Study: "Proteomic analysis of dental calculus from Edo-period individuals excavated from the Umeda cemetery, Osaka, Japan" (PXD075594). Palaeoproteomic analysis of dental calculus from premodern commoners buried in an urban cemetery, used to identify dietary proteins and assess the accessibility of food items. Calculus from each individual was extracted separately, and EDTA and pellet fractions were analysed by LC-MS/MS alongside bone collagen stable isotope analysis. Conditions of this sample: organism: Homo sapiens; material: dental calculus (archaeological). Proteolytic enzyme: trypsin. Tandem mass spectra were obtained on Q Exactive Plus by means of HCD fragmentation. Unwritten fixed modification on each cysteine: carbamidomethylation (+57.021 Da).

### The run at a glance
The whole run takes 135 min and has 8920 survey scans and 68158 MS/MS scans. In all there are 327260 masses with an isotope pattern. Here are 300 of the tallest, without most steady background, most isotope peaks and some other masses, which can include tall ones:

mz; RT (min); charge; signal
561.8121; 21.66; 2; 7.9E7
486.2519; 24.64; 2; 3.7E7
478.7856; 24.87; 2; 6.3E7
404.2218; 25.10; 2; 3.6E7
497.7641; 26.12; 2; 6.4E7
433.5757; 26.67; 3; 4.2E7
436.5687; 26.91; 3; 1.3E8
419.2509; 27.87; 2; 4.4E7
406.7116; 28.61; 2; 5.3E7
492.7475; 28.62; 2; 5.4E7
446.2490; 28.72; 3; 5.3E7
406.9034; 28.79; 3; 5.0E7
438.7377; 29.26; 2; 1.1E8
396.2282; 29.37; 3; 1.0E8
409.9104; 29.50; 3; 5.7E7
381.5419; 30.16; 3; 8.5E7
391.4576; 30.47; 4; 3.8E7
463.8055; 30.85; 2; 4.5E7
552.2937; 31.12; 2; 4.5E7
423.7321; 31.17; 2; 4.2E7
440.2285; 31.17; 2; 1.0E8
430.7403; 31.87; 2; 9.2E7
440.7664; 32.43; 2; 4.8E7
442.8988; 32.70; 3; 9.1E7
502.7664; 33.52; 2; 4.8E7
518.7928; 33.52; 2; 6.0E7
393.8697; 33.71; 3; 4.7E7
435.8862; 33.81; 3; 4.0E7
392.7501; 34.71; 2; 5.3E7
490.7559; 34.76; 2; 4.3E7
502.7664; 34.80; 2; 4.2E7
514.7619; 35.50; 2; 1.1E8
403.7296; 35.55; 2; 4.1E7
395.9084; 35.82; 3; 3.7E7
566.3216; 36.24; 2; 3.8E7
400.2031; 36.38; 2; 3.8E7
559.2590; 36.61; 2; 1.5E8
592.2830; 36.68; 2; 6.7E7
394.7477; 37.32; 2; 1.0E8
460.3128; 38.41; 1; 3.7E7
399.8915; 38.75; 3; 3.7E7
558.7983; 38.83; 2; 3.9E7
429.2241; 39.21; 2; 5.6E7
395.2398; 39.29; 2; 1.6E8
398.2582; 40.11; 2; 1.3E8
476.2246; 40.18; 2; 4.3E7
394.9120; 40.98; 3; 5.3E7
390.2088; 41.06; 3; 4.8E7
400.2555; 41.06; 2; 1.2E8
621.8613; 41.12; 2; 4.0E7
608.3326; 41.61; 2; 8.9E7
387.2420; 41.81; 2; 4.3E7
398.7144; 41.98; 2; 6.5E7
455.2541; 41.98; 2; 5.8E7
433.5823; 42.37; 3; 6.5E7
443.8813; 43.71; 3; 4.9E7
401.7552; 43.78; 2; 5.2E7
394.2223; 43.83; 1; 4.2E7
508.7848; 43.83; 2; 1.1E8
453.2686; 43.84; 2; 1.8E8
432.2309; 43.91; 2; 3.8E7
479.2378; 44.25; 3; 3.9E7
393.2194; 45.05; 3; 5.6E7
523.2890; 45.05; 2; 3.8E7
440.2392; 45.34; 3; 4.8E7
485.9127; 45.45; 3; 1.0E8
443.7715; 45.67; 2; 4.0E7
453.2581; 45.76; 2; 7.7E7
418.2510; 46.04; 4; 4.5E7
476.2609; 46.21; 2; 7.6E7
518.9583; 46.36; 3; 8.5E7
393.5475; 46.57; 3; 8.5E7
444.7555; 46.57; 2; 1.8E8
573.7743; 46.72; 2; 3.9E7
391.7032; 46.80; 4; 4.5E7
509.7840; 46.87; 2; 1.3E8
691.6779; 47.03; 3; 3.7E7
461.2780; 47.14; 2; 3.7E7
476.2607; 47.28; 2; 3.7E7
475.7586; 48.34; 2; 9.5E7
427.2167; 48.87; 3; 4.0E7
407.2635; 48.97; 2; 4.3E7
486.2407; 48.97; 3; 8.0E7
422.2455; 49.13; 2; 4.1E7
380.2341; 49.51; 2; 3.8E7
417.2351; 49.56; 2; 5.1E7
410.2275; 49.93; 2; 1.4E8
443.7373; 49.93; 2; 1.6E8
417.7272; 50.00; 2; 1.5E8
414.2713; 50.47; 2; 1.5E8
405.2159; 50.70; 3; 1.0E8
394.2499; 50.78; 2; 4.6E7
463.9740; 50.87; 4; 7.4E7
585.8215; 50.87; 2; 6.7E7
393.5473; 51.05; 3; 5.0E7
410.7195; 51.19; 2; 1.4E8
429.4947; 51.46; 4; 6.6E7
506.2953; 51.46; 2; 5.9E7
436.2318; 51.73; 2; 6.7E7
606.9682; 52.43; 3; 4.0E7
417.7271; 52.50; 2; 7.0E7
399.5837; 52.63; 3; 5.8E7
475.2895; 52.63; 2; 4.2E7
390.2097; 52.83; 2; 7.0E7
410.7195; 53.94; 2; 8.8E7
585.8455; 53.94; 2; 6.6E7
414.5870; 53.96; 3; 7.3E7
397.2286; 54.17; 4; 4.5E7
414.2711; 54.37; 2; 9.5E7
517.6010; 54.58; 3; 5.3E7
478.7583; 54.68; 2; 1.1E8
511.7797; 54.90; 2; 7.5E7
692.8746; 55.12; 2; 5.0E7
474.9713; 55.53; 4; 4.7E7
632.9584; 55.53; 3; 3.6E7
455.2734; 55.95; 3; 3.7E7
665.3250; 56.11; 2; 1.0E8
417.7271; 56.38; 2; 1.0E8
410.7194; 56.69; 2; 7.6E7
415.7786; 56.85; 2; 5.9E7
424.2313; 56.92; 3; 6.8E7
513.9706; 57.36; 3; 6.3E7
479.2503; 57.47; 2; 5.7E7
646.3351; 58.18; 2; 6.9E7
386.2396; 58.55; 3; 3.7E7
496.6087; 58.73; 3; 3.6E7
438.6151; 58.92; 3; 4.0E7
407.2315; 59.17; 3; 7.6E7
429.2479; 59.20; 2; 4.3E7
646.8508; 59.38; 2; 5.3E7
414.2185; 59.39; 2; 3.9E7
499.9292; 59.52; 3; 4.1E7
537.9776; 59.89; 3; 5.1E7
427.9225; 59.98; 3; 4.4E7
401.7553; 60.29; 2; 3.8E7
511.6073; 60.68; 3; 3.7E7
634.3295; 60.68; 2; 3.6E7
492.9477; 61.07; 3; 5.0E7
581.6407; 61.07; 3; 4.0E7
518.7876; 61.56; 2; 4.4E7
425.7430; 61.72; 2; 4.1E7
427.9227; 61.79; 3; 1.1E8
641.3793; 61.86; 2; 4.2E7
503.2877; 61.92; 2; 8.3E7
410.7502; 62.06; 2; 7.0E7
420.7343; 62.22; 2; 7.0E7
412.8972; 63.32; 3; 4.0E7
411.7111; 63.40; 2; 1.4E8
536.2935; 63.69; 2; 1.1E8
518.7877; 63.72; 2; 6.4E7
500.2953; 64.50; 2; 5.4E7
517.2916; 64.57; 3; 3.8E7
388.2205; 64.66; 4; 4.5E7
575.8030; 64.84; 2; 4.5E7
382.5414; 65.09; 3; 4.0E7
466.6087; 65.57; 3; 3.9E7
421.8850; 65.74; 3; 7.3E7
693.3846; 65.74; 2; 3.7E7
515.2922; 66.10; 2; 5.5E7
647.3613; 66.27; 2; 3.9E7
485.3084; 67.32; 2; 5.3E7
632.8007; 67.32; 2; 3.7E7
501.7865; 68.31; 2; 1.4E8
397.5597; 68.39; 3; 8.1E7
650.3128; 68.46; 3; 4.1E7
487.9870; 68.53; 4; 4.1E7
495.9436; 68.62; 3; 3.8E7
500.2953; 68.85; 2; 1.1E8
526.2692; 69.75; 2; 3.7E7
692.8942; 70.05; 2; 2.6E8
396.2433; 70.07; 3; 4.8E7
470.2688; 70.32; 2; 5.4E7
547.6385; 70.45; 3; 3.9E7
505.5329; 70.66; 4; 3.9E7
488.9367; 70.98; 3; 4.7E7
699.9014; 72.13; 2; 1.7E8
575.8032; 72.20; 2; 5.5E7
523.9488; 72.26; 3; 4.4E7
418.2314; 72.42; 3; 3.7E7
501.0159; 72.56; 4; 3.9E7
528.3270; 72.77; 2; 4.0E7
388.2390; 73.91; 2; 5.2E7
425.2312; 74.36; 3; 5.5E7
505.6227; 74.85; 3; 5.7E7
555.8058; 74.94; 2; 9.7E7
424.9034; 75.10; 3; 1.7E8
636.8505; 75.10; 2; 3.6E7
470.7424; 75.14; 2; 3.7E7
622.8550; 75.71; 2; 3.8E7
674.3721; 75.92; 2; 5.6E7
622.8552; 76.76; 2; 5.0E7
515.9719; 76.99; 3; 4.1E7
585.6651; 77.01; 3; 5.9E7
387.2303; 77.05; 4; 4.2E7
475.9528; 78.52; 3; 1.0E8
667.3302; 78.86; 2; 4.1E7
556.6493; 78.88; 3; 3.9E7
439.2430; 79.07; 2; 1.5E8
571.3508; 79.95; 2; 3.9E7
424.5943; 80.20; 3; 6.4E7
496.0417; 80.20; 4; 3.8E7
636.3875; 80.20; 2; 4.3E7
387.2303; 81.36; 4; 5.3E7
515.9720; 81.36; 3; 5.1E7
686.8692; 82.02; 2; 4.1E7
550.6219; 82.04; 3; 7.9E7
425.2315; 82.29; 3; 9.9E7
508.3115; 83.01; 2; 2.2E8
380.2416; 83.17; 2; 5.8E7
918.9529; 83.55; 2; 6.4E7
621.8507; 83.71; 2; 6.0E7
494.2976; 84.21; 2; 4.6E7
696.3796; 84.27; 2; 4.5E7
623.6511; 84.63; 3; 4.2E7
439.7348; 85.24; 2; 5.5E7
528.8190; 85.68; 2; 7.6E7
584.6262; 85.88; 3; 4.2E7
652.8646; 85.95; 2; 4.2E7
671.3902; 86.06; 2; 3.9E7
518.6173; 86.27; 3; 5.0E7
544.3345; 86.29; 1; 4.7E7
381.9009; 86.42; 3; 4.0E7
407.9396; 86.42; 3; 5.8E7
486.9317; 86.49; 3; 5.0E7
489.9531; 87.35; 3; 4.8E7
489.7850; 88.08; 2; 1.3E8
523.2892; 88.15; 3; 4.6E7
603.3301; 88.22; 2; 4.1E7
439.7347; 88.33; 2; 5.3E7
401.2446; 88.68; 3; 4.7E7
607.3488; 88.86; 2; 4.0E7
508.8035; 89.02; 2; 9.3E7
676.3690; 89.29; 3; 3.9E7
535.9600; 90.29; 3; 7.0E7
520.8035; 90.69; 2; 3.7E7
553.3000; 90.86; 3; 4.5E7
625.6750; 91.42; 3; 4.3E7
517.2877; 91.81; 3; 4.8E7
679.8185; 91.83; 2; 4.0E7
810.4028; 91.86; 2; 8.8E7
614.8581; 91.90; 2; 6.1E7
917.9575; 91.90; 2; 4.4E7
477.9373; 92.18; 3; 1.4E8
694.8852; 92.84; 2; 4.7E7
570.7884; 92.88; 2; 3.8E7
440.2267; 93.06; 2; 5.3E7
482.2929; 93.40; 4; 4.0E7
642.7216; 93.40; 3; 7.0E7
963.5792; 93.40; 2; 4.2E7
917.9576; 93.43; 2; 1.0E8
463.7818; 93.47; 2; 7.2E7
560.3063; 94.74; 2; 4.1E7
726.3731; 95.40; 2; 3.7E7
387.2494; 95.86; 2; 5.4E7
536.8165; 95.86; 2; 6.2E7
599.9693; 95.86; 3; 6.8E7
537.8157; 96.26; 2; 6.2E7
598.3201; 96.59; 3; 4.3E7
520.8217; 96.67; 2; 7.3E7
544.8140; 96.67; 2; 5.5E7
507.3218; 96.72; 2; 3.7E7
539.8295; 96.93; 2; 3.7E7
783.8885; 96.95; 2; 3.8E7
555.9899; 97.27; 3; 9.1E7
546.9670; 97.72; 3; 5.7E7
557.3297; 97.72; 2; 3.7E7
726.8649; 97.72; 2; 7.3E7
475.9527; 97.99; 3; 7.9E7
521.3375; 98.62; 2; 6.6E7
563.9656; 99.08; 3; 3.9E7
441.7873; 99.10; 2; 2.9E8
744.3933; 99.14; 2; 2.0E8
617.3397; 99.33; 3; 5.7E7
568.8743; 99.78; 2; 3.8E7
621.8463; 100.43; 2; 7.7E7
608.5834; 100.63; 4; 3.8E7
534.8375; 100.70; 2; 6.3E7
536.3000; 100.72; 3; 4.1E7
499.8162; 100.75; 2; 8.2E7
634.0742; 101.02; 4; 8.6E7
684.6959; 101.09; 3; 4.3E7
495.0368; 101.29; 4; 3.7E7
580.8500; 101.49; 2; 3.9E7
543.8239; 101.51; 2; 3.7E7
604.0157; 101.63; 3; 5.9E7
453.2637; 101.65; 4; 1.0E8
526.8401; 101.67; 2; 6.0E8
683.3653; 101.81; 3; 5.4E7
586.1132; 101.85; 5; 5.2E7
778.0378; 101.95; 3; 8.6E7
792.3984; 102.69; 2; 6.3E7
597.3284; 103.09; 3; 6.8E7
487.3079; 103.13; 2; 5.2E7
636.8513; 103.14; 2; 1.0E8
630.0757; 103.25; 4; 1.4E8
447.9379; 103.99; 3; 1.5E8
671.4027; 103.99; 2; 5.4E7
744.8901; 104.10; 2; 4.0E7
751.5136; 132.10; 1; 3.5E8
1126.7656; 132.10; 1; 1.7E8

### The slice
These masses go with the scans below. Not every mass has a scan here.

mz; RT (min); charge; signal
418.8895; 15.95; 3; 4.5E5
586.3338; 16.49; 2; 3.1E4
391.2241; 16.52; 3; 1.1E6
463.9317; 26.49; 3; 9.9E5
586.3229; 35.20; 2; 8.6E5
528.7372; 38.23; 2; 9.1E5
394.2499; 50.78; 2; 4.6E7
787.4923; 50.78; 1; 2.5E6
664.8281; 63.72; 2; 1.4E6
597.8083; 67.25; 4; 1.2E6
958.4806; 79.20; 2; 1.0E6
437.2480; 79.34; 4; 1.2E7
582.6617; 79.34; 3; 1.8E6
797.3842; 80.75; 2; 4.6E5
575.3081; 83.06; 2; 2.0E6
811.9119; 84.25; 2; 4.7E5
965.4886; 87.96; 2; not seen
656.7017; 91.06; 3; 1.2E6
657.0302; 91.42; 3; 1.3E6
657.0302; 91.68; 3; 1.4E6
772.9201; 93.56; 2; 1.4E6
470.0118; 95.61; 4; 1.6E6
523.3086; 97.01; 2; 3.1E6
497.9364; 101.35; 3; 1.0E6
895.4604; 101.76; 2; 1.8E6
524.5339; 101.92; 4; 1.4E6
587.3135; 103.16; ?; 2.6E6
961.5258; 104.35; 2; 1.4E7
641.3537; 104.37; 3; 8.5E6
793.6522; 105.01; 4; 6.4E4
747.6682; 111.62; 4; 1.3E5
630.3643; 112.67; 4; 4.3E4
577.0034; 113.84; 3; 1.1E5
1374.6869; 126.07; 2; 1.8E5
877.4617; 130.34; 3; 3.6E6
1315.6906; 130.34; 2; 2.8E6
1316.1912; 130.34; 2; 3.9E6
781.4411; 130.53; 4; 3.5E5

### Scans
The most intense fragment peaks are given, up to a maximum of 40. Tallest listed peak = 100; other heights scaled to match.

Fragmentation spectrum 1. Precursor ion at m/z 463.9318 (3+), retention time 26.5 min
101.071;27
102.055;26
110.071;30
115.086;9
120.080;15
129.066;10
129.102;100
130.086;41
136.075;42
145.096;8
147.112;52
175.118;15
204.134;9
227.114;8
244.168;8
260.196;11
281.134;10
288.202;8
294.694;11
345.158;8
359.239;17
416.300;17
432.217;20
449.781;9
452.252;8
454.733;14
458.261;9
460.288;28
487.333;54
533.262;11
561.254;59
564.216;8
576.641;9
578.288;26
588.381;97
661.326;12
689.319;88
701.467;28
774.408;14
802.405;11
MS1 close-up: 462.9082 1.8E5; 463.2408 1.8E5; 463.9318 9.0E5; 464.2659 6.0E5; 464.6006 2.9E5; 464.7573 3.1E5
Assignments: 147.11 y1 +K, 416.30 y3 +LR, 487.33 y4 +A, 244.17 y4^2, 588.38 y5 +T, 294.69 y5^2, 701.47 y6 +L, 432.22 b4, 561.25 b5 +E, 281.13 b5^2, 689.32 b6 +Q, 345.16 b6^2, 802.41 b7 +L, 129.10 y1-18, 130.09 y1-17, 227.11 b2-17, 533.26 a5, 661.33 a6, 774.41 a7, 458.26 prec-17^3, 101.07 immonium Q, 102.06 immonium E
Proposed peptide: SRTSEQLTALRK - 0.99

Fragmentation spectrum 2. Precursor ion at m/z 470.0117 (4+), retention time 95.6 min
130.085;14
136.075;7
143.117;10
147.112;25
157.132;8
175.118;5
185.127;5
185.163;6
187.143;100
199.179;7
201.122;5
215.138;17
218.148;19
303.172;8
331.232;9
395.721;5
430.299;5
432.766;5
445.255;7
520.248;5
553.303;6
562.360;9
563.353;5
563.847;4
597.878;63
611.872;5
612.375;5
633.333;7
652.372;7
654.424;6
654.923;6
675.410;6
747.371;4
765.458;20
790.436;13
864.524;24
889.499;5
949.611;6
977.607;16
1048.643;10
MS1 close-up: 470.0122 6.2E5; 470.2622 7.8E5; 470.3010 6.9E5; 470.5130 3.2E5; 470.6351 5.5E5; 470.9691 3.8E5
Assignments: 147.11 y1 +K, 675.41 y6, 790.44 y7 +D, 395.72 y7^2, 889.50 y8 +V, 445.26 y8^2, 520.25 b4, 633.33 b5 +I, 747.37 b6 +N, 130.09 y1-17
Proposed peptide: SERFINQLVDATRSLK - 0.90

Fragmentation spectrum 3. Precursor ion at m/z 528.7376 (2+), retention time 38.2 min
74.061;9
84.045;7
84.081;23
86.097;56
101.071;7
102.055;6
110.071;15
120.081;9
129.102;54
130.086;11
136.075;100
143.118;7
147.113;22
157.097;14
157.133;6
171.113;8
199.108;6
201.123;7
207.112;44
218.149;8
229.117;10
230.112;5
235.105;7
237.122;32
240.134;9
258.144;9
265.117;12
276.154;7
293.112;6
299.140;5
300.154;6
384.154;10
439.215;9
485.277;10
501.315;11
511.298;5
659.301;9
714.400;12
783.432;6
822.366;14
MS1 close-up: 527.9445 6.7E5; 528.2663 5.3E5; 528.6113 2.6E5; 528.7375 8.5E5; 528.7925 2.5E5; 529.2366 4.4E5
Assignments: 147.11 y1 +K, 276.15 y2 +E, 439.22 y3 +Y, 659.30 y5 +GY, 822.37 y6 +Y, 235.11 b2 +AY, 129.10 y1-18, 130.09 y1-17, 258.14 y2-18, 207.11 a2, 384.15 int(YYG), 84.05 immonium E-18, 84.08 immonium K-17, 102.06 immonium E, 136.08 immonium Y
Proposed peptide: AYYGYYEK - 0.85; alternatively another sequence or form - 0.15

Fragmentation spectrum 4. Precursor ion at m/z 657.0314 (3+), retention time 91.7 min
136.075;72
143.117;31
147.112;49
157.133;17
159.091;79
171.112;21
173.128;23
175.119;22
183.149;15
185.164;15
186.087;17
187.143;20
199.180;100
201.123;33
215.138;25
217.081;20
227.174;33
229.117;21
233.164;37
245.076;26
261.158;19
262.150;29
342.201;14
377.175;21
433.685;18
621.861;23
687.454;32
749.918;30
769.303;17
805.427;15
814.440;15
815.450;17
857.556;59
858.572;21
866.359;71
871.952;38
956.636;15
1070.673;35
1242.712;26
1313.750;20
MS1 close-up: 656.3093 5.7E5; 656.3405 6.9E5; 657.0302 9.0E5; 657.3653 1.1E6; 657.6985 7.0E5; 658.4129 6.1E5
Assignments: 147.11 y1 +K, 687.45 y6, 857.56 y8 +GI, 1070.67 y10 +NV, 1242.71 y12 +GD, 621.86 y12^2, 1313.75 y13 +A, 749.92 y15^2 +GQ, 814.44 y16^2 +Q[Deamidated], 871.95 y17^2 +D, 227.17 b2 +LL, 342.20 b3 +D, 805.43 y16-18^2, 199.18 a2, 143.12 int(GI-28), 171.11 int(GI), 186.09 int(GQ), 201.12 int(LD-28), 217.08 int(DQ[Deamidated]-28), 229.12 int(LD), 245.08 int(DQ[Deamidated])
Proposed peptide: LLDQ[Deamidated]GQAGDNVGILLRGTK - 0.95

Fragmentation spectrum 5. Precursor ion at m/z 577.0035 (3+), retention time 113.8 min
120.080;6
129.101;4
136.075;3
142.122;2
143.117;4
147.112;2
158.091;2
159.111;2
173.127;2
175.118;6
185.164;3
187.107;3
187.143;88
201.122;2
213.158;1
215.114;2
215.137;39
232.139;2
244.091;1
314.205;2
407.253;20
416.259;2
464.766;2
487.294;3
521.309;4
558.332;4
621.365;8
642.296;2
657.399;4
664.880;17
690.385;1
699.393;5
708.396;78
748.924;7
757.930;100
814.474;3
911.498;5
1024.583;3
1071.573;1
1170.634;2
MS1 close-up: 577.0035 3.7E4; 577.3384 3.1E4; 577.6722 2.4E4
Assignments: 175.12 y1 +R, 232.14 y2 +G, 416.26 y4 +AI, 487.29 y5 +A, 558.33 y6 +A, 657.40 y7 +V, 407.25 y8^2 +R, 464.77 y9^2 +D, 521.31 y10^2 +I, 621.37 y12^2 +SL, 664.88 y13^2 +S, 708.40 y14^2 +S, 757.93 y15^2 +V, 814.47 y16^2 +L, 215.14 b2 +TL, 314.21 b3 +V, 158.09 y1-17, 215.11 y2-17, 911.50 y9-17, 1024.58 y10-17, 699.39 y14-18^2, 748.92 y15-18^2, 187.14 a2, 159.11 int(VS-28), 173.13 int(SL-28), 185.16 int(LV-28), 187.11 int(VS), 201.12 int(SL), 213.16 int(LV)
Proposed peptide: TLVSSSLIDRVAAAIGR - 0.99

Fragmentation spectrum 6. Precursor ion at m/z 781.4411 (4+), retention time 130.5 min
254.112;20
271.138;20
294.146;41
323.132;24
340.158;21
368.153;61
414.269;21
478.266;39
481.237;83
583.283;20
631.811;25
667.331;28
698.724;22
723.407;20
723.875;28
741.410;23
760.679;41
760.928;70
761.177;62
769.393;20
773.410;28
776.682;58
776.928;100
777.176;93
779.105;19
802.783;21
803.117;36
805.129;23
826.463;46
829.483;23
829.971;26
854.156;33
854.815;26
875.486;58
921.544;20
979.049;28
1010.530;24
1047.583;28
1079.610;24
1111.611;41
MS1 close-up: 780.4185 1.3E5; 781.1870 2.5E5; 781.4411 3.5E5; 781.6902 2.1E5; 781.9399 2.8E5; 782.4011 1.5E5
Assignments: 294.15 y2 +M[Oxidation]K, 478.27 y4 +AL, 723.41 y14^2, 829.48 y16^2 +VL, 921.54 y18^2 +AL, 979.05 y19^2 +D, 1047.58 y20^2 +H, 698.72 y20^3, 1111.61 y22^2 +GA, 741.41 y22^3, 779.11 y23^3 +L, 802.78 y24^3 +A, 826.46 y25^3 +A, 875.49 y26^3 +F, 271.14 b3 +QAA, 414.27 y4-64, 1079.61 y22-64^2, 254.11 b3-17, 368.15 b4-17, 481.24 b5-17, 769.39 b8-18, 1010.53 b11-18, 631.81 b13-18^2, 667.33 b14-18^2, 723.88 b15-18^2, 773.41 b16-18^2, 776.68 prec-18^4, 776.93 prec-17^4, 777.18 prec-17^4+i, 803.12 y24^3+i
Proposed peptide: QAANLFAALGAHDALVLVSGALRVLGDALM[Oxidation]K selected as M+1 - 0.90

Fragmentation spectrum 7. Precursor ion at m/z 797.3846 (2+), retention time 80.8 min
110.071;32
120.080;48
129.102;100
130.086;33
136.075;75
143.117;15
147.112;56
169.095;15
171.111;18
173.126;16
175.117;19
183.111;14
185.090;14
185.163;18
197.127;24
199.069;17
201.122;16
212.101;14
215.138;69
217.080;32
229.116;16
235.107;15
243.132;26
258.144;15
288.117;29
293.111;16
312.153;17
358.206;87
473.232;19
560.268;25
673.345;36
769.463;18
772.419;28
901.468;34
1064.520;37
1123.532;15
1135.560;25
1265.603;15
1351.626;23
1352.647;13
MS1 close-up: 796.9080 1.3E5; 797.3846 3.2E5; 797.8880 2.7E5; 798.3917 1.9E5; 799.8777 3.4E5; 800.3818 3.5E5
Assignments: 147.11 y1 +K, 358.21 y3 +PN, 473.23 y4 +D, 560.27 y5 +S, 673.35 y6 +L, 772.42 y7 +V, 901.47 y8 +E, 1064.52 y9 +Y, 1135.56 y10 +A, 1351.63 y12 +SE, 243.13 b2 +EL, 129.10 y1-18, 130.09 y1-17, 312.15 b3-18, 215.14 a2, 173.13 int(LS-28), 183.11 int(LS-18), 199.07 int(SE-18), 201.12 int(LS), 212.10 int(PN), 217.08 int(SE), 229.12 int(EV), 235.11 int(AY), 288.12 int(SEA), 293.11 int(YE), 136.08 immonium Y
Proposed peptide: ELSEAYEVLSDPNK - 0.99

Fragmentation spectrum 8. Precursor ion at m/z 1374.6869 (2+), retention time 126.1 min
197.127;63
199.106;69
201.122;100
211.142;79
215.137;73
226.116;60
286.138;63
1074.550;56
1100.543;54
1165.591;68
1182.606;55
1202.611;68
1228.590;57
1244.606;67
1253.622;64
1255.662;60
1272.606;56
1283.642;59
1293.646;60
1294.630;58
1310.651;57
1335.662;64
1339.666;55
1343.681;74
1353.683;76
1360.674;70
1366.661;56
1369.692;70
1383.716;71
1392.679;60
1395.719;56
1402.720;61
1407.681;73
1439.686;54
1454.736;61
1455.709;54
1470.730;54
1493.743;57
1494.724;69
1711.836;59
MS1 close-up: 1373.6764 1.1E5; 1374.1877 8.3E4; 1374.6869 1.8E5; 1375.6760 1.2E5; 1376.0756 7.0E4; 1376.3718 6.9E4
Assignments: no assignments
Proposed peptide: no confident match

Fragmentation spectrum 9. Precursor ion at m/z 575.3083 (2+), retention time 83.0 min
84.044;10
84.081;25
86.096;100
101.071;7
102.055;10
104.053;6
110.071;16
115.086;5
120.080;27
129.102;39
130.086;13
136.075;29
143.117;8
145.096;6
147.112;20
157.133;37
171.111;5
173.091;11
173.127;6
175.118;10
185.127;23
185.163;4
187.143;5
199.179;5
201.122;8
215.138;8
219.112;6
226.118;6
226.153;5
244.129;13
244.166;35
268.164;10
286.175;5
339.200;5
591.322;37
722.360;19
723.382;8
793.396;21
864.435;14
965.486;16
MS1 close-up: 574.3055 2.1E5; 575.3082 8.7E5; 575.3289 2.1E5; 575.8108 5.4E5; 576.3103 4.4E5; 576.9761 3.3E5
Assignments: 175.12 y1 +R, 591.32 y5, 722.36 y6 +M, 793.40 y7 +A, 864.44 y8 +A, 965.49 y9 +T, 185.13 b2 +AL, 286.18 b3 +T, 268.16 b3-18, 339.20 b4-18, 157.13 a2, 145.10 int(TA-28), 173.09 int(TA), 187.14 int(LT-28), 215.14 int(LT), 219.11 int(FA), 226.12 int(TAA-18), 244.13 int(TAA), 86.10 immonium L/I, 104.05 immonium M, 120.08 immonium F
Proposed peptide: ALTAAMPTFAR - 0.99

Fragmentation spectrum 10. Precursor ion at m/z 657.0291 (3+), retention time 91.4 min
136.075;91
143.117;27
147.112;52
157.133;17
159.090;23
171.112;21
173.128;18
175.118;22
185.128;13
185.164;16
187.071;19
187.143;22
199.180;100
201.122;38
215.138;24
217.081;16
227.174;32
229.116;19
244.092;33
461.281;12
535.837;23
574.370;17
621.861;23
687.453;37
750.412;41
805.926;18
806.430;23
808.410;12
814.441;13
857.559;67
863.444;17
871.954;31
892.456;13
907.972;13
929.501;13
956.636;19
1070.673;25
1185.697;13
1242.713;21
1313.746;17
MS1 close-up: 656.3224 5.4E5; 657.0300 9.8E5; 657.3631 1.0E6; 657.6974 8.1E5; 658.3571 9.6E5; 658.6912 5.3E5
Same precursor as scan 4 and at about the same time. A modification may sit on another residue here, which would move the fragments between the two sites. Recurring here: that scan's y6, y8, y10, y12, y12^2, y13, y16^2 and y17^2.
Assignments: 147.11 y1 +K, 461.28 y4 +RGT, 574.37 y5 +L, 687.45 y6 +L, 857.56 y8 +GI, 956.64 y9 +V, 1070.67 y10 +N, 535.84 y10^2, 1185.70 y11 +D, 1242.71 y12 +G, 621.86 y12^2, 1313.75 y13 +A, 750.41 y15^2 +GQ[Deamidated], 814.44 y16^2 +Q, 871.95 y17^2 +D, 227.17 b2 +LL, 805.93 y16-17^2, 863.44 y17-17^2, 199.18 a2, 143.12 int(GI-28), 171.11 int(GI), 187.07 int(GQ[Deamidated]), 201.12 int(LD-28), 229.12 int(LD), 244.09 int(DQ), 806.43 y16-17^2+i
Proposed peptide: LLDQGQ[Deamidated]AGDNVGILLRGTK - 0.95

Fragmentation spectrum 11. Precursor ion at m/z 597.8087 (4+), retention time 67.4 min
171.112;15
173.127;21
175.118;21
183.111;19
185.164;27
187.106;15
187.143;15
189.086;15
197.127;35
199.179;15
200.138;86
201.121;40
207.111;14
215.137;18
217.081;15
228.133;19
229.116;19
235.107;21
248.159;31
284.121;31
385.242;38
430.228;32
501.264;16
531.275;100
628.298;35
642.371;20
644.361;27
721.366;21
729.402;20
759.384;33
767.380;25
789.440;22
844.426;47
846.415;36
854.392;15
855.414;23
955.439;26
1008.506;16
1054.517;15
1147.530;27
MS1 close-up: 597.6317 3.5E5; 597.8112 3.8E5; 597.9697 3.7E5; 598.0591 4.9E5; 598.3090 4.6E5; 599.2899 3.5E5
Assignments: 430.23 y4, 501.26 y5 +A, 767.38 y7 +HQ[Deamidated], 854.39 y8 +S, 955.44 y9 +T, 1054.52 y10 +V, 228.13 b2 +NI, 200.14 a2, 284.12 int(PGE), 385.24 int(SVVV)
Proposed peptide: NILDRQDPPSVVVTSHQ[Deamidated]APGEK - 0.85; alternatively another sequence or form - 0.15

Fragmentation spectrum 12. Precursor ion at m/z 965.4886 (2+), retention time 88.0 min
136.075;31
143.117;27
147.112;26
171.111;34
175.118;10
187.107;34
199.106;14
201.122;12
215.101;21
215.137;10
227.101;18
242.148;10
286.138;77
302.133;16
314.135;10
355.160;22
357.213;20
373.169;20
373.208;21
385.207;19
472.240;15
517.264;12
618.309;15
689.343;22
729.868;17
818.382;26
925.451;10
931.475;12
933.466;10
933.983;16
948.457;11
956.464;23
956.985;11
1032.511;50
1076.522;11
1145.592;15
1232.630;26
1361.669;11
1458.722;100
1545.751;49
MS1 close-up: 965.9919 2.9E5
Assignments: no assignments
Proposed peptide: no reliable match

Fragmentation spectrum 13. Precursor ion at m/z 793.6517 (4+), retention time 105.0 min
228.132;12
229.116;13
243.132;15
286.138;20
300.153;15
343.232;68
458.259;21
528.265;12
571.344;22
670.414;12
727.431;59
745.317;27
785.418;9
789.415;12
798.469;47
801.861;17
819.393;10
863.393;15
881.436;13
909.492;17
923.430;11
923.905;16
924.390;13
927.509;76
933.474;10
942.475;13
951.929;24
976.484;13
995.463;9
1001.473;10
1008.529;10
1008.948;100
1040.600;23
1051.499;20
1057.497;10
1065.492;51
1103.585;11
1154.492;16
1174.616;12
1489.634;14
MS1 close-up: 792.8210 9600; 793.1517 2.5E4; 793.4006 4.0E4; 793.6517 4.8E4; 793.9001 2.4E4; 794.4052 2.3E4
Assignments: 343.23 y3 +PVK, 458.26 y4 +D, 571.34 y5 +I, 670.41 y6 +V, 727.43 y7 +G, 798.47 y8 +A, 927.51 y9 +E, 1040.60 y10 +I, 1008.53 y19^2, 881.44 y25^3, 286.14 b3 +VAD, 528.27 b5 +LE, 819.39 b8 +PGH, 1154.49 b11 +GYN[Deamidated], 951.93 b18^2, 1008.95 b19^2 +N, 1065.49 b20^2 +L, 909.49 y9-18, 228.13 int(NL), 229.12 int(DL), 243.13 int(LE), 300.15 int(ADL)
Proposed peptide: VADLEPGHGYN[Deamidated]ARTGAYENLIEAGVIDPVK selected as M+2 - 0.90

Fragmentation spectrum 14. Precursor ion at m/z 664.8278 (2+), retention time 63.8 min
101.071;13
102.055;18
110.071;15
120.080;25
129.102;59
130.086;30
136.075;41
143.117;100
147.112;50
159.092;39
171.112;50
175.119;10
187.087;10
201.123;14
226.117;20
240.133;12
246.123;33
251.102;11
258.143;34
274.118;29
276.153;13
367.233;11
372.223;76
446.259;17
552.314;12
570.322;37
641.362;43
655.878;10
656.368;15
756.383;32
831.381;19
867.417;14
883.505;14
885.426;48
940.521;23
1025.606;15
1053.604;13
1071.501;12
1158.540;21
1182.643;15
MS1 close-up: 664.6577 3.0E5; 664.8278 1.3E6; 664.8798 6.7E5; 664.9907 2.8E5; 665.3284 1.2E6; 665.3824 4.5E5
Assignments: 147.11 y1 +K, 372.22 y3 +PQ, 570.32 y5 +PT, 641.36 y6 +A, 756.38 y7 +D, 885.43 y8 +E, 1071.50 y9 +W, 1158.54 y10 +S, 171.11 b2 +GI, 258.14 b3 +S, 129.10 y1-18, 130.09 y1-17, 552.31 y5-18, 867.42 y8-18, 240.13 b3-18, 143.12 a2, 201.12 int(IS), 226.12 int(PQ), 246.12 int(SW-28), 274.12 int(SW), 101.07 immonium Q, 102.06 immonium E, 159.09 immonium W
Proposed peptide: GISWEDAPTPQK - 0.99

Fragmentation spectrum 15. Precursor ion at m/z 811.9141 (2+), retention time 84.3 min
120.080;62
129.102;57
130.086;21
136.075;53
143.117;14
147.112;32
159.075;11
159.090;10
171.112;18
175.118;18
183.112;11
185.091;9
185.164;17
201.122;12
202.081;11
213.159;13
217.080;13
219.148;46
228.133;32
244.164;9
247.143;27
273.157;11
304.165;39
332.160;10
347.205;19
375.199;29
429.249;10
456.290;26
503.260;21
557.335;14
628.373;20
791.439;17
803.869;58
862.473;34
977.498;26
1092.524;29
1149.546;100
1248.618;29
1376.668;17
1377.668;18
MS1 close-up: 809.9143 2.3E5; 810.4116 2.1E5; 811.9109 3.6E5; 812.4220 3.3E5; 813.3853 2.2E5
Assignments: 175.12 y1 +R, 456.29 y4 +PAL, 557.34 y5 +T, 628.37 y6 +A, 791.44 y7 +Y, 862.47 y8 +A, 977.50 y9 +D, 1092.52 y10 +N[Deamidated], 1149.55 y11 +G, 1248.62 y12 +V, 1376.67 y14 +GA, 247.14 b2 +FV, 304.17 b3 +G, 375.20 b4 +A, 219.15 a2, 347.21 a4, 143.12 int(AV-28), 171.11 int(AV), 228.13 int(VGA), 120.08 immonium F, 136.08 immonium Y, 1377.67 y14+i
Proposed peptide: FVGAVGN[Deamidated]DAYATPALR - 0.99

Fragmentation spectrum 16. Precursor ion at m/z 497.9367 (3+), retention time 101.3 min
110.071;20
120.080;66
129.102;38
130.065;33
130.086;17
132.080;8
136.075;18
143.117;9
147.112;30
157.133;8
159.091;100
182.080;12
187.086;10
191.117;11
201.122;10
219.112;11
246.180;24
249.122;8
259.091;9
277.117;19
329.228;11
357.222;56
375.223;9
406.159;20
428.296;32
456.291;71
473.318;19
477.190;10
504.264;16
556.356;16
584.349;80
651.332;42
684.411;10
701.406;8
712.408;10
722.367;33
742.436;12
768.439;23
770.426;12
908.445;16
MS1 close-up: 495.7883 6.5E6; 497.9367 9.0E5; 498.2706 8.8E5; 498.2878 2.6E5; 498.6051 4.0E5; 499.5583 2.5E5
Assignments: 147.11 y1 +K, 246.18 y2 +V, 375.22 y3 +E, 504.26 y4 +E, 651.33 y5 +F, 722.37 y6 +A, 908.45 y7 +W, 357.22 b3 +RSL, 456.29 b4 +V, 584.35 b5 +Q, 770.43 b6 +W, 129.10 y1-18, 130.09 y1-17, 329.23 a3, 428.30 a4, 556.36 a5, 742.44 a6, 191.12 int(AF-28), 201.12 int(SL), 219.11 int(AF), 249.12 int(FE-28), 259.09 int(EE), 277.12 int(FE), 406.16 int(FEE), 120.08 immonium F, 159.09 immonium W
Proposed peptide: RSLVQWAFEEVK - 0.99

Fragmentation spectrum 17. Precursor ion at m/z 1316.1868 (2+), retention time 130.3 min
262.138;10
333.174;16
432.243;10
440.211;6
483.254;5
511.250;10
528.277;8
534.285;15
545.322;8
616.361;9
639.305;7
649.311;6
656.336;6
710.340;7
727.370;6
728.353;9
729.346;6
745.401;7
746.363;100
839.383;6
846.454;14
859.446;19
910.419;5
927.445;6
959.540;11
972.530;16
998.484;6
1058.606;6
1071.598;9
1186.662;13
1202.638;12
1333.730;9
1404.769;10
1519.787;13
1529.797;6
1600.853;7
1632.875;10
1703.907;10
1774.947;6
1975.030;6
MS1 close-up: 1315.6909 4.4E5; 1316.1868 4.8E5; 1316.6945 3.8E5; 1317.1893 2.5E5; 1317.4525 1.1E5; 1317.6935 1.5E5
Assignments: 262.14 y2 +DK, 333.17 y3 +A, 432.24 y4 +V, 545.32 y5 +L, 616.36 y6 +A, 745.40 y7 +E, 846.45 y8 +T, 959.54 y9 +I, 1058.61 y10 +V, 1186.66 y12 +GA, 1333.73 y13 +F, 1404.77 y14 +A, 1519.79 y15 +D, 1632.88 y16 +L, 1703.91 y17 +A, 1774.95 y18 +A, 1975.03 y20 +AE, 528.28 b6, 656.34 b7 +Q, 727.37 b8 +A, 927.45 b10 +EA, 998.48 b11 +A, 440.21 b5-17, 511.25 b6-17, 639.31 b7-17, 710.34 b8-17, 839.38 b9-17, 910.42 b10-17
Proposed peptide: AGLTNAQAEAALDAFGAVITEALVADK selected as M+1 - 0.99

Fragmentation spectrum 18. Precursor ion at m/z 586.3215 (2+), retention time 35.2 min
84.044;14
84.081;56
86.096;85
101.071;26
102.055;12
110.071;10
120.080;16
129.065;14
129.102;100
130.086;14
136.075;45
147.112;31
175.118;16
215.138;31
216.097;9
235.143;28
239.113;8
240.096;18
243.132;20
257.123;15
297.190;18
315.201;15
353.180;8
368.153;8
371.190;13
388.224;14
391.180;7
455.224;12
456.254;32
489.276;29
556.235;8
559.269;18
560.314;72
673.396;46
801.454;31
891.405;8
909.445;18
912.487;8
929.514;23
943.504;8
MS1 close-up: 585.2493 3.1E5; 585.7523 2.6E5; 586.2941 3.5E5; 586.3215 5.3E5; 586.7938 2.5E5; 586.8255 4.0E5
Assignments: 175.12 y1 +R, 388.22 y4 +AAA, 489.28 y5 +T, 560.31 y6 +A, 673.40 y7 +I, 801.45 y8 +Q, 929.51 y9 +Q, 243.13 b2 +IE, 371.19 b3 +Q, 912.49 y9-17, 456.25 y9-18^2, 353.18 b3-18, 215.14 a2, 257.12 int(QQ), 84.04 immonium E-18, 86.10 immonium L/I, 101.07 immonium Q, 102.06 immonium E
Proposed peptide: IEQQIATAAAR - 0.90

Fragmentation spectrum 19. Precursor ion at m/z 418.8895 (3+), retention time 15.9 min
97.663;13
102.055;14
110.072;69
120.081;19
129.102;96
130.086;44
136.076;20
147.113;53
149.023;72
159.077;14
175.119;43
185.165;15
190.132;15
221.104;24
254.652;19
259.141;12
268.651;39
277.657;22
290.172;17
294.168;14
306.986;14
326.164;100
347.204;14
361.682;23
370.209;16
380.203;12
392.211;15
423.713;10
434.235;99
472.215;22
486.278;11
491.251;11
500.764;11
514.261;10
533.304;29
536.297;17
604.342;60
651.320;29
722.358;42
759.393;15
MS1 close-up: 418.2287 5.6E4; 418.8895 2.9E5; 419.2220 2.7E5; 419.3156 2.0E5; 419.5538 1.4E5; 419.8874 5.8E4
Assignments: 175.12 y1 +R, 347.20 y3 +AT, 434.24 y4 +S, 533.30 y5 +V, 604.34 y6 +A, 294.17 b2 +HR, 536.30 b4 +IE, 268.65 b4^2, 651.32 b5 +D, 326.16 b5^2, 722.36 b6 +A, 361.68 b6^2, 259.14 y2-17, 159.08 int(SA), 514.26 int(RIED), 102.06 immonium E, 110.07 immonium H
Proposed peptide: HRIEDAVSATR - 0.99

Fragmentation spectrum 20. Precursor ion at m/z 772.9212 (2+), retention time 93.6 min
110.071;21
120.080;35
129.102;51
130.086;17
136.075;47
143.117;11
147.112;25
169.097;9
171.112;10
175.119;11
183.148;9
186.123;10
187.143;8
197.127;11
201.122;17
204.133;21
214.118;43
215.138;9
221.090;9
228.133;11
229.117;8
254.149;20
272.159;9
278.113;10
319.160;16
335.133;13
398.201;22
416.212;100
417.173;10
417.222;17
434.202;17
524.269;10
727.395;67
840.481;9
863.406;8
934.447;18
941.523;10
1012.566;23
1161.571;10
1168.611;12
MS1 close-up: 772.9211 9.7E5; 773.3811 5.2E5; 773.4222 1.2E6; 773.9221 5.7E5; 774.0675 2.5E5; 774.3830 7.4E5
Assignments: 147.11 y1 +K, 204.13 y2 +G, 319.16 y3 +N[Deamidated], 416.21 y4 +P, 727.40 y7 +PTL, 840.48 y8 +I, 941.52 y9 +T, 1012.57 y10 +A, 214.12 b2 +VN, 434.20 b4 +YG, 129.10 y1-18, 130.09 y1-17, 398.20 y4-18, 417.17 b4-17, 186.12 a2, 143.12 int(VA-28), 171.11 int(VA), 187.14 int(TI-28), 197.13 int(TI-18), 215.14 int(TI), 221.09 int(YG), 228.13 int(GVA), 254.15 int(VAT-18), 272.16 int(VAT), 278.11 int(NY), 335.13 int(NYG), 524.27 int(PTLPN[Deamidated]), 136.08 immonium Y
Proposed peptide: VNYGVATIPTLPN[Deamidated]GK - 0.99

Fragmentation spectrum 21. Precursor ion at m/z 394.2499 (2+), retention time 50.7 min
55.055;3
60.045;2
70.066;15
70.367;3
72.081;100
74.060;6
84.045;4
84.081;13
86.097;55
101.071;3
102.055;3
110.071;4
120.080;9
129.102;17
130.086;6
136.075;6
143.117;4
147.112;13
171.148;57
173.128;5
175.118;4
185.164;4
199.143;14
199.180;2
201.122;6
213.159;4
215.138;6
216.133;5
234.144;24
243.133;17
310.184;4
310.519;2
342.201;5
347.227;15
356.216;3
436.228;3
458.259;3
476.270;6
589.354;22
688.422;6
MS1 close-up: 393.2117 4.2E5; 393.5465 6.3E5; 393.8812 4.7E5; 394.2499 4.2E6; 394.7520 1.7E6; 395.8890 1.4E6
Assignments: 147.11 y1 +K, 234.14 y2 +S, 347.23 y3 +I, 476.27 y4 +E, 589.35 y5 +L, 688.42 y6 +V, 199.14 b2 +VV, 129.10 y1-18, 130.09 y1-17, 216.13 y2-18, 458.26 y4-18, 171.15 a2, 173.13 int(IS-28), 185.16 int(VL-28), 201.12 int(IS), 213.16 int(VL), 215.14 int(LE-28), 243.13 int(LE), 342.20 int(VLE), 356.22 int(LEI), 60.05 immonium S, 72.08 immonium V, 84.05 immonium E-18, 84.08 immonium K-17, 86.10 immonium L/I, 102.06 immonium E
Proposed peptide: VVLEISK - 0.99

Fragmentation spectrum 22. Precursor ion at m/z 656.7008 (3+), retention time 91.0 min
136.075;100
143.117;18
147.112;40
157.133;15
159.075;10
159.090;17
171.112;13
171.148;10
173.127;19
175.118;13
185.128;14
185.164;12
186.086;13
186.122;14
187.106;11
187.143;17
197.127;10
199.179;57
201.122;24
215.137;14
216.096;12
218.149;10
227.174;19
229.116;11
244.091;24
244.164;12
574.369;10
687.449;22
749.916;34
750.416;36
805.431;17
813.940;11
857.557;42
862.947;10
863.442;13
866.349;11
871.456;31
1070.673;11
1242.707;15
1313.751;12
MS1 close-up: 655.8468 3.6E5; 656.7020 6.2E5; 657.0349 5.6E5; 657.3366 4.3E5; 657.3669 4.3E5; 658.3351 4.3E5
Compared with scan 10, the neutral mass is about 0.98 Da lighter. Recurring here: that scan's b2, y1, y5, y6, y8, y10, y12 and y13. Shifted by that mass, divided by the ion's charge: scan 10's y15^2 to 749.92, y16^2 to 813.94, y17^2 to 871.46.
Assignments: 147.11 y1 +K, 574.37 y5, 687.45 y6 +L, 857.56 y8 +GI, 1070.67 y10 +NV, 1242.71 y12 +GD, 1313.75 y13 +A, 749.92 y15^2 +GQ, 813.94 y16^2 +Q, 871.46 y17^2 +D, 227.17 b2 +LL, 805.43 y16-17^2, 862.95 y17-17^2, 199.18 a2, 143.12 int(GI-28), 159.08 int(GT), 171.11 int(GI), 186.09 int(QG), 201.12 int(LD-28), 216.10 int(DQ-28), 229.12 int(LD), 244.09 int(DQ), 750.42 y15^2+i, 863.44 y17-17^2+i
Proposed peptide: LLDQGQAGDNVGILLRGTK - 0.99

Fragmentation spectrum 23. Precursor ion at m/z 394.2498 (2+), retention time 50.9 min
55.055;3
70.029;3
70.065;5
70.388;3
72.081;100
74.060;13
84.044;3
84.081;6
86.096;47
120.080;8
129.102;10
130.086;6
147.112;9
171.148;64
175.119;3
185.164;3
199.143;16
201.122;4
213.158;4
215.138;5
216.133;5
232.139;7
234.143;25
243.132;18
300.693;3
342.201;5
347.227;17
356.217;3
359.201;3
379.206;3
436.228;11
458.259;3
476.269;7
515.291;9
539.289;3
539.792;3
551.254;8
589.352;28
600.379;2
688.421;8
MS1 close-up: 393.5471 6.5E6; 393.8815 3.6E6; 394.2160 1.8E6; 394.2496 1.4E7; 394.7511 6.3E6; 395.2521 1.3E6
Same precursor as scan 21 and at about the same time. Shared peaks include scan 21's b2, y1, y2, y3, y4, y5 and y6.
Assignments: 147.11 y1 +K, 234.14 y2 +S, 347.23 y3 +I, 476.27 y4 +E, 589.35 y5 +L, 688.42 y6 +V, 199.14 b2 +VV, 129.10 y1-18, 130.09 y1-17, 216.13 y2-18, 458.26 y4-18, 171.15 a2, 185.16 int(VL-28), 201.12 int(IS), 213.16 int(VL), 215.14 int(LE-28), 243.13 int(LE), 342.20 int(VLE), 356.22 int(LEI), 72.08 immonium V, 84.04 immonium E-18, 84.08 immonium K-17, 86.10 immonium L/I
Proposed peptide: VVLEISK - 0.99

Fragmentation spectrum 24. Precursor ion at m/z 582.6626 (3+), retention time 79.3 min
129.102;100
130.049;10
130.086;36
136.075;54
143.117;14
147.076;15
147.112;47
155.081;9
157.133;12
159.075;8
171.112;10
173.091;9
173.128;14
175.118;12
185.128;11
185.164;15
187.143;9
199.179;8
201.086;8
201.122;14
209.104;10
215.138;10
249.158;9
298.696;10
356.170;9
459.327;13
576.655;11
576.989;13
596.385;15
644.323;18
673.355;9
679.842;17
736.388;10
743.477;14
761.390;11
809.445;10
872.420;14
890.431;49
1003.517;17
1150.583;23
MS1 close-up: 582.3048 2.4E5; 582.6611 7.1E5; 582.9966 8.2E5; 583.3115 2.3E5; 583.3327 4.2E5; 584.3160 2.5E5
Assignments: 147.11 y1 +K, 459.33 y4 +ALK, 596.39 y5 +H, 298.70 y5^2, 201.09 b2 +EA, 761.39 b7, 890.43 b8 +E, 1003.52 b9 +I, 1150.58 b10 +F, 644.32 b11^2 +H, 679.84 b12^2 +A, 736.39 b13^2 +L, 129.10 y1-18, 130.09 y1-17, 872.42 b8-18, 173.09 a2, 576.66 prec-18^3, 157.13 int(AL-28), 185.13 int(AL), 209.10 int(HA), 356.17 int(FHA), 136.08 immonium Y, 576.99 prec-18^3+i
Proposed peptide: EALRYGAEIFHALKK - 0.99

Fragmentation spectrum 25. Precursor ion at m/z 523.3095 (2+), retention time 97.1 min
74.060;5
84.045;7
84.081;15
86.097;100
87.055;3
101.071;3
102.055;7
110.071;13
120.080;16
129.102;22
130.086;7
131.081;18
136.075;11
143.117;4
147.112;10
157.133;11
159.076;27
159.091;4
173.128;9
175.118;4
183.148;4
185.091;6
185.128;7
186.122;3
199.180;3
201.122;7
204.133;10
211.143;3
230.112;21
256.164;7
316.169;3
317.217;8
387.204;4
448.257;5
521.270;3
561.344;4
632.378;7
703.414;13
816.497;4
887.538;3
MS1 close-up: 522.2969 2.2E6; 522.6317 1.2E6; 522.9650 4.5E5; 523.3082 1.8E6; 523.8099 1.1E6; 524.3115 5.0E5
Assignments: 147.11 y1 +K, 204.13 y2 +G, 317.22 y3 +L, 448.26 y4 +M, 561.34 y5 +L, 632.38 y6 +A, 703.41 y7 +A, 816.50 y8 +L, 887.54 y9 +A, 159.08 b2 +SA, 230.11 b3 +A, 129.10 y1-18, 130.09 y1-17, 186.12 y2-18, 131.08 a2, 157.13 int(AL-28), 185.13 int(AL), 256.16 int(AAL), 316.17 int(ALM), 387.20 int(AALM), 84.08 immonium K-17, 86.10 immonium L/I
Proposed peptide: SAALAALMLGK - 0.99

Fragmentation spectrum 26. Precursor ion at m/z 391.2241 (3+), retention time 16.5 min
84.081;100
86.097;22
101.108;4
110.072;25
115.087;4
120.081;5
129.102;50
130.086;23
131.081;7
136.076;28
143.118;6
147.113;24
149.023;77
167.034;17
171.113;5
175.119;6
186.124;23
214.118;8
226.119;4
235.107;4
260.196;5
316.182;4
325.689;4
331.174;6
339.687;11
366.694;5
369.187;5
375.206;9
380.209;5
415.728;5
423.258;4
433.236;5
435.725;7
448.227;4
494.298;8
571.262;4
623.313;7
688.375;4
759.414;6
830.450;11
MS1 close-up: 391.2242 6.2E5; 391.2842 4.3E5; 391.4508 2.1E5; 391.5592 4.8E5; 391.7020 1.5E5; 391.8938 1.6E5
Assignments: 147.11 y1 +K, 260.20 y2 +I, 423.26 y3 +Y, 494.30 y4 +A, 316.18 y5^2 +H, 688.38 y6 +G, 759.41 y7 +A, 380.21 y7^2, 830.45 y8 +A, 415.73 y8^2, 339.69 b7^2, 375.21 b8^2 +A, 129.10 y1-18, 130.09 y1-17, 226.12 b2-17, 331.17 b7-17^2, 366.69 b8-17^2, 448.23 b9-17^2, 101.11 a1, 84.08 immonium K-17, 86.10 immonium L/I, 110.07 immonium H, 136.08 immonium Y
Proposed peptide: KNVAAGHAYIK - 0.99

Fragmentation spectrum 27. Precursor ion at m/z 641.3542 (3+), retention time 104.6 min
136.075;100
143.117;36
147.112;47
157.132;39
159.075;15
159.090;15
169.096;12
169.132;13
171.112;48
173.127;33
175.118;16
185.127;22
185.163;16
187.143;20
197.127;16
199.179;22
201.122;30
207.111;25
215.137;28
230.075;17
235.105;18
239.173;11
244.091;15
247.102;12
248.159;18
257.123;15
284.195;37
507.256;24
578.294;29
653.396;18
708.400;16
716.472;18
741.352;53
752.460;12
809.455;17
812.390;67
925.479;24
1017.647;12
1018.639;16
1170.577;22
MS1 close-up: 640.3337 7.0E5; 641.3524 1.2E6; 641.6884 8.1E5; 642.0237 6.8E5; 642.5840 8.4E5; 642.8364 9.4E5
Assignments: 147.11 y1 +K, 248.16 y2 +T, 507.26 y4 +CV, 578.29 y5 +A, 741.35 y6 +Y, 812.39 y7 +A, 925.48 y8 +L, 1170.58 y11 +GST, 171.11 b2 +VA, 284.20 b3 +I, 653.40 b8, 752.46 b9 +V, 143.12 a2, 157.13 int(AI-28), 173.13 int(VT-28), 185.13 int(AI), 187.14 int(TL-28), 197.13 int(TL-18), 201.12 int(VT), 207.11 int(AY-28), 215.14 int(TL), 235.11 int(AY), 257.12 int(GAGA), 136.08 immonium Y
Proposed peptide: VAIIGAGAVGSTLAYACVTK - 0.99

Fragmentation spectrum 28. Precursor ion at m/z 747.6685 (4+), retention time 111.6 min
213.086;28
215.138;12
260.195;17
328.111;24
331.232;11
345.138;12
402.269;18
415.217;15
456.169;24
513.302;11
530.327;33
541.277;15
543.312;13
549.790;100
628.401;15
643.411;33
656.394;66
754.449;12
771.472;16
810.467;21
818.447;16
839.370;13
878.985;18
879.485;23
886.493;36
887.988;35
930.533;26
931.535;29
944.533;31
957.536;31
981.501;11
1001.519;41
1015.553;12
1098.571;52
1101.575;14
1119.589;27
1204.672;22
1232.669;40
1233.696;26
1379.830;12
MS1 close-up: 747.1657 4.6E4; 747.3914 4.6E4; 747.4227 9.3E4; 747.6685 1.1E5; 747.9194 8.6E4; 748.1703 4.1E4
Assignments: 260.20 y2 +IK, 331.23 y3 +A, 402.27 y4 +A, 530.33 y5 +Q, 643.41 y6 +I, 771.47 y7 +Q, 886.49 y8 +D, 1001.52 y9 +D, 1098.57 y10 +P, 549.79 y10^2, 543.31 b5, 656.39 b6 +L, 810.47 b8 +PG, 957.54 b9 +F, 1379.83 b13, 887.99 b18^2, 944.53 b19^2 +I, 513.30 y5-17, 541.28 y10-17^2, 878.99 b18-18^2, 879.49 b18-17^2, 628.40 a6, 213.09 int(PD), 215.14 int(LT), 328.11 int(PDD), 415.22 int(LTEA), 456.17 int(PDDQ)
Proposed peptide: KLTEALPGFPIVLHGGSGIPDDQIQAAIK selected as M+2 - 0.99

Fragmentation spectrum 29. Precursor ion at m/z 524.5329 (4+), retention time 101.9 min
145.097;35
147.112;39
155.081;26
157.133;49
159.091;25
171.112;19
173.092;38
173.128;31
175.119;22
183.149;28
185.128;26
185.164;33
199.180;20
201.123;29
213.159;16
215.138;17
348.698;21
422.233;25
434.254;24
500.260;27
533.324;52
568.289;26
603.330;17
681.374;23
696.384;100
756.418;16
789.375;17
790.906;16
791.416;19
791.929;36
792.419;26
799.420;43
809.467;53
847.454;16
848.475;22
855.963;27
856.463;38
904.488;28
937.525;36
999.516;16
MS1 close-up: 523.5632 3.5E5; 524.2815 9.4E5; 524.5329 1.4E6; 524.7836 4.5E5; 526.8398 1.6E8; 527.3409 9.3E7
Assignments: 147.11 y1 +K, 434.25 y3 +MR, 533.32 y4 +V, 696.38 y5 +Y, 348.70 y5^2, 809.47 y6 +L, 937.53 y7 +Q, 799.42 y12^2, 855.96 y13^2 +L, 904.49 y14^2 +P, 603.33 y14^3, 173.09 b2 +AT, 790.91 y12-17^2, 847.45 y13-17^2, 155.08 b2-18, 145.10 a2, 171.11 int(LG), 159.09 immonium W, 856.46 y13^2+i
Proposed peptide: ATNPLGRNWFQLYVMRK selected as M+1 - 0.99

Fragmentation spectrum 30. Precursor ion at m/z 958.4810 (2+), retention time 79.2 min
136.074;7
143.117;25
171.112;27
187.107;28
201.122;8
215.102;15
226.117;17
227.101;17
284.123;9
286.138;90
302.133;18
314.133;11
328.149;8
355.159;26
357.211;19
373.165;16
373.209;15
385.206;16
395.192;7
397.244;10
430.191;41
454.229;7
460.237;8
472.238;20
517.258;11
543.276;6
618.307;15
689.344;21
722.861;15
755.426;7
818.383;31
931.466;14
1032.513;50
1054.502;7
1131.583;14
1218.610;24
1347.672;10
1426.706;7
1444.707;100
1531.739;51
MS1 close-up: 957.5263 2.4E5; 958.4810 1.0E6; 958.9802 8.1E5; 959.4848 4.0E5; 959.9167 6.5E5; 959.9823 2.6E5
Assignments: 373.21 y3 +PEK, 460.24 y4 +S, 517.26 y5 +G, 618.31 y6 +T, 689.34 y7 +A, 818.38 y8 +E, 931.47 y9 +I, 1032.51 y10 +T, 1131.58 y11 +V, 1218.61 y12 +S, 1444.71 y14 +PE, 722.86 y14^2, 1531.74 y15 +S, 171.11 b2 +AV, 286.14 b3 +D, 385.21 b4 +V, 472.24 b5 +S, 1426.71 y14-18, 454.23 b5-18, 143.12 a2, 357.21 a4, 187.11 int(VS), 201.12 int(VT), 215.10 int(VD), 227.10 int(PE), 284.12 int(DVS-18), 302.13 int(DVS), 314.13 int(SPE)
Proposed peptide: AVDVSPESVTIEATGSPEK - 0.99

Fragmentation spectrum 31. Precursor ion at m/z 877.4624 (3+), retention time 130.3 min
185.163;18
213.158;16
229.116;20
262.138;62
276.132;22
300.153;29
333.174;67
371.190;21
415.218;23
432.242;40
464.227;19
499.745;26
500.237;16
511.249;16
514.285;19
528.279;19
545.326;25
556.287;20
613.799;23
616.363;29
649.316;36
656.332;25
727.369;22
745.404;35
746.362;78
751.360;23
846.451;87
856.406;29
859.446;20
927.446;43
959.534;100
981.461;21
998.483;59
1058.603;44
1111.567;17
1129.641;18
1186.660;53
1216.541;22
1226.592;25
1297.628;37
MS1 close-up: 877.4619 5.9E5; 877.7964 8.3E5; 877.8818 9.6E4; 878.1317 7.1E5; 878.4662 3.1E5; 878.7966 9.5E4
Assignments: 262.14 y2 +DK, 333.17 y3 +A, 432.24 y4 +V, 545.33 y5 +L, 616.36 y6 +A, 745.40 y7 +E, 846.45 y8 +T, 959.53 y9 +I, 1058.60 y10 +V, 1129.64 y11 +A, 1186.66 y12 +G, 528.28 b6, 656.33 b7 +Q, 727.37 b8 +A, 856.41 b9 +E, 927.45 b10 +A, 998.48 b11 +A, 1111.57 b12 +L, 1226.59 b13 +D, 1297.63 b14 +A, 415.22 y4-17, 511.25 b6-17, 981.46 b11-17, 185.16 int(VI-28), 213.16 int(VI), 229.12 int(LD), 276.13 int(AFG), 300.15 int(ALD), 371.19 int(AALD)
Proposed peptide: AGLTNAQAEAALDAFGAVITEALVADK - 0.99

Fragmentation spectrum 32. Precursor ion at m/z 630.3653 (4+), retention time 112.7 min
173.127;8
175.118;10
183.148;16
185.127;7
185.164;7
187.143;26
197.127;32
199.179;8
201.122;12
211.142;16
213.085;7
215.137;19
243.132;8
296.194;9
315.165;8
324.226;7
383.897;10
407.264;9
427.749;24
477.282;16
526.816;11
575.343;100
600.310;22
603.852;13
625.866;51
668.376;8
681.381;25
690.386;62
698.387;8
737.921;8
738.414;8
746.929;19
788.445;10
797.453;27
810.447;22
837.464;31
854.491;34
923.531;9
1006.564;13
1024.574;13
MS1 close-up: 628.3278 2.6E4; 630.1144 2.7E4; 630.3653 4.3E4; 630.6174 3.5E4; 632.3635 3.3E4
Assignments: 175.12 y1 +R, 854.49 y7, 427.75 y7^2, 477.28 y8^2 +V, 526.82 y9^2 +V, 575.34 y10^2 +P, 383.90 y10^3, 625.87 y11^2 +T, 690.39 y12^2 +E, 746.93 y13^2 +I, 797.45 y14^2 +T, 315.17 b3 +ADK, 600.31 b5 +WV, 810.45 b7 +PL, 923.53 b8 +L, 1024.57 b9 +T, 837.46 y7-17, 681.38 y12-18^2, 737.92 y13-18^2, 738.41 y13-17^2, 788.45 y14-18^2, 1006.56 b9-18, 183.15 int(PL-28), 187.14 int(LT-28), 197.13 int(VP), 211.14 int(PL), 215.14 int(LT), 243.13 int(IE), 296.19 int(PVV), 324.23 int(PLL)
Proposed peptide: ADKWVPLLTIETPVVPAQLRNR selected as M+2 - 0.99

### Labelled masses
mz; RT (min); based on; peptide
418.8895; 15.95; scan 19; HRIEDAVSATR
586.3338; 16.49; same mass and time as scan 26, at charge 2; KNVAAGHAYIK
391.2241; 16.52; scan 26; KNVAAGHAYIK
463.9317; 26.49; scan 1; SRTSEQLTALRK
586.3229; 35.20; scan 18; IEQQIATAAAR
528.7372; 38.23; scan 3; AYYGYYEK
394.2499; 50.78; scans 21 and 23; VVLEISK
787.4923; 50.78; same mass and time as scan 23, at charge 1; VVLEISK
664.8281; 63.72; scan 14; GISWEDAPTPQK
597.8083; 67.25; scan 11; NILDRQDPPSVVVTSHQ[Deamidated]APGEK
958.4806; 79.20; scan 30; AVDVSPESVTIEATGSPEK
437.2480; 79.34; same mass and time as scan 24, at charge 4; EALRYGAEIFHALKK
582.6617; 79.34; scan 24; EALRYGAEIFHALKK
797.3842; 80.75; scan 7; ELSEAYEVLSDPNK
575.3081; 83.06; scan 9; ALTAAMPTFAR
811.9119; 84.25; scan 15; FVGAVGN[Deamidated]DAYATPALR
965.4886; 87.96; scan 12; unassigned
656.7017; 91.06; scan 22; LLDQGQAGDNVGILLRGTK
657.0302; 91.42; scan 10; LLDQGQ[Deamidated]AGDNVGILLRGTK
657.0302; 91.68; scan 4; LLDQ[Deamidated]GQAGDNVGILLRGTK
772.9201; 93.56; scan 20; VNYGVATIPTLPN[Deamidated]GK
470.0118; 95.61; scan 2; SERFINQLVDATRSLK
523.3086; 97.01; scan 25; SAALAALMLGK
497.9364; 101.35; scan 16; RSLVQWAFEEVK
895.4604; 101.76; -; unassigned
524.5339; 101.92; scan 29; ATNPLGRNWFQLYVMRK selected as M+1
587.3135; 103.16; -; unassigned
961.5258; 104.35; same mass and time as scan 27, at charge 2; VAIIGAGAVGSTLAYACVTK
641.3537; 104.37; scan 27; VAIIGAGAVGSTLAYACVTK
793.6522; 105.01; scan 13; VADLEPGHGYN[Deamidated]ARTGAYENLIEAGVIDPVK selected as M+2
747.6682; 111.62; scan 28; KLTEALPGFPIVLHGGSGIPDDQIQAAIK selected as M+2
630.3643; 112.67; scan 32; ADKWVPLLTIETPVVPAQLRNR selected as M+2
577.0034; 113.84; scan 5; TLVSSSLIDRVAAAIGR
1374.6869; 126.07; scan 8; unassigned
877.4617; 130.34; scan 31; AGLTNAQAEAALDAFGAVITEALVADK
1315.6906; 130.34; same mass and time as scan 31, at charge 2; AGLTNAQAEAALDAFGAVITEALVADK
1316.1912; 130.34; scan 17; AGLTNAQAEAALDAFGAVITEALVADK selected as M+1
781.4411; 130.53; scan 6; QAANLFAALGAHDALVLVSGALRVLGDALM[Oxidation]K selected as M+1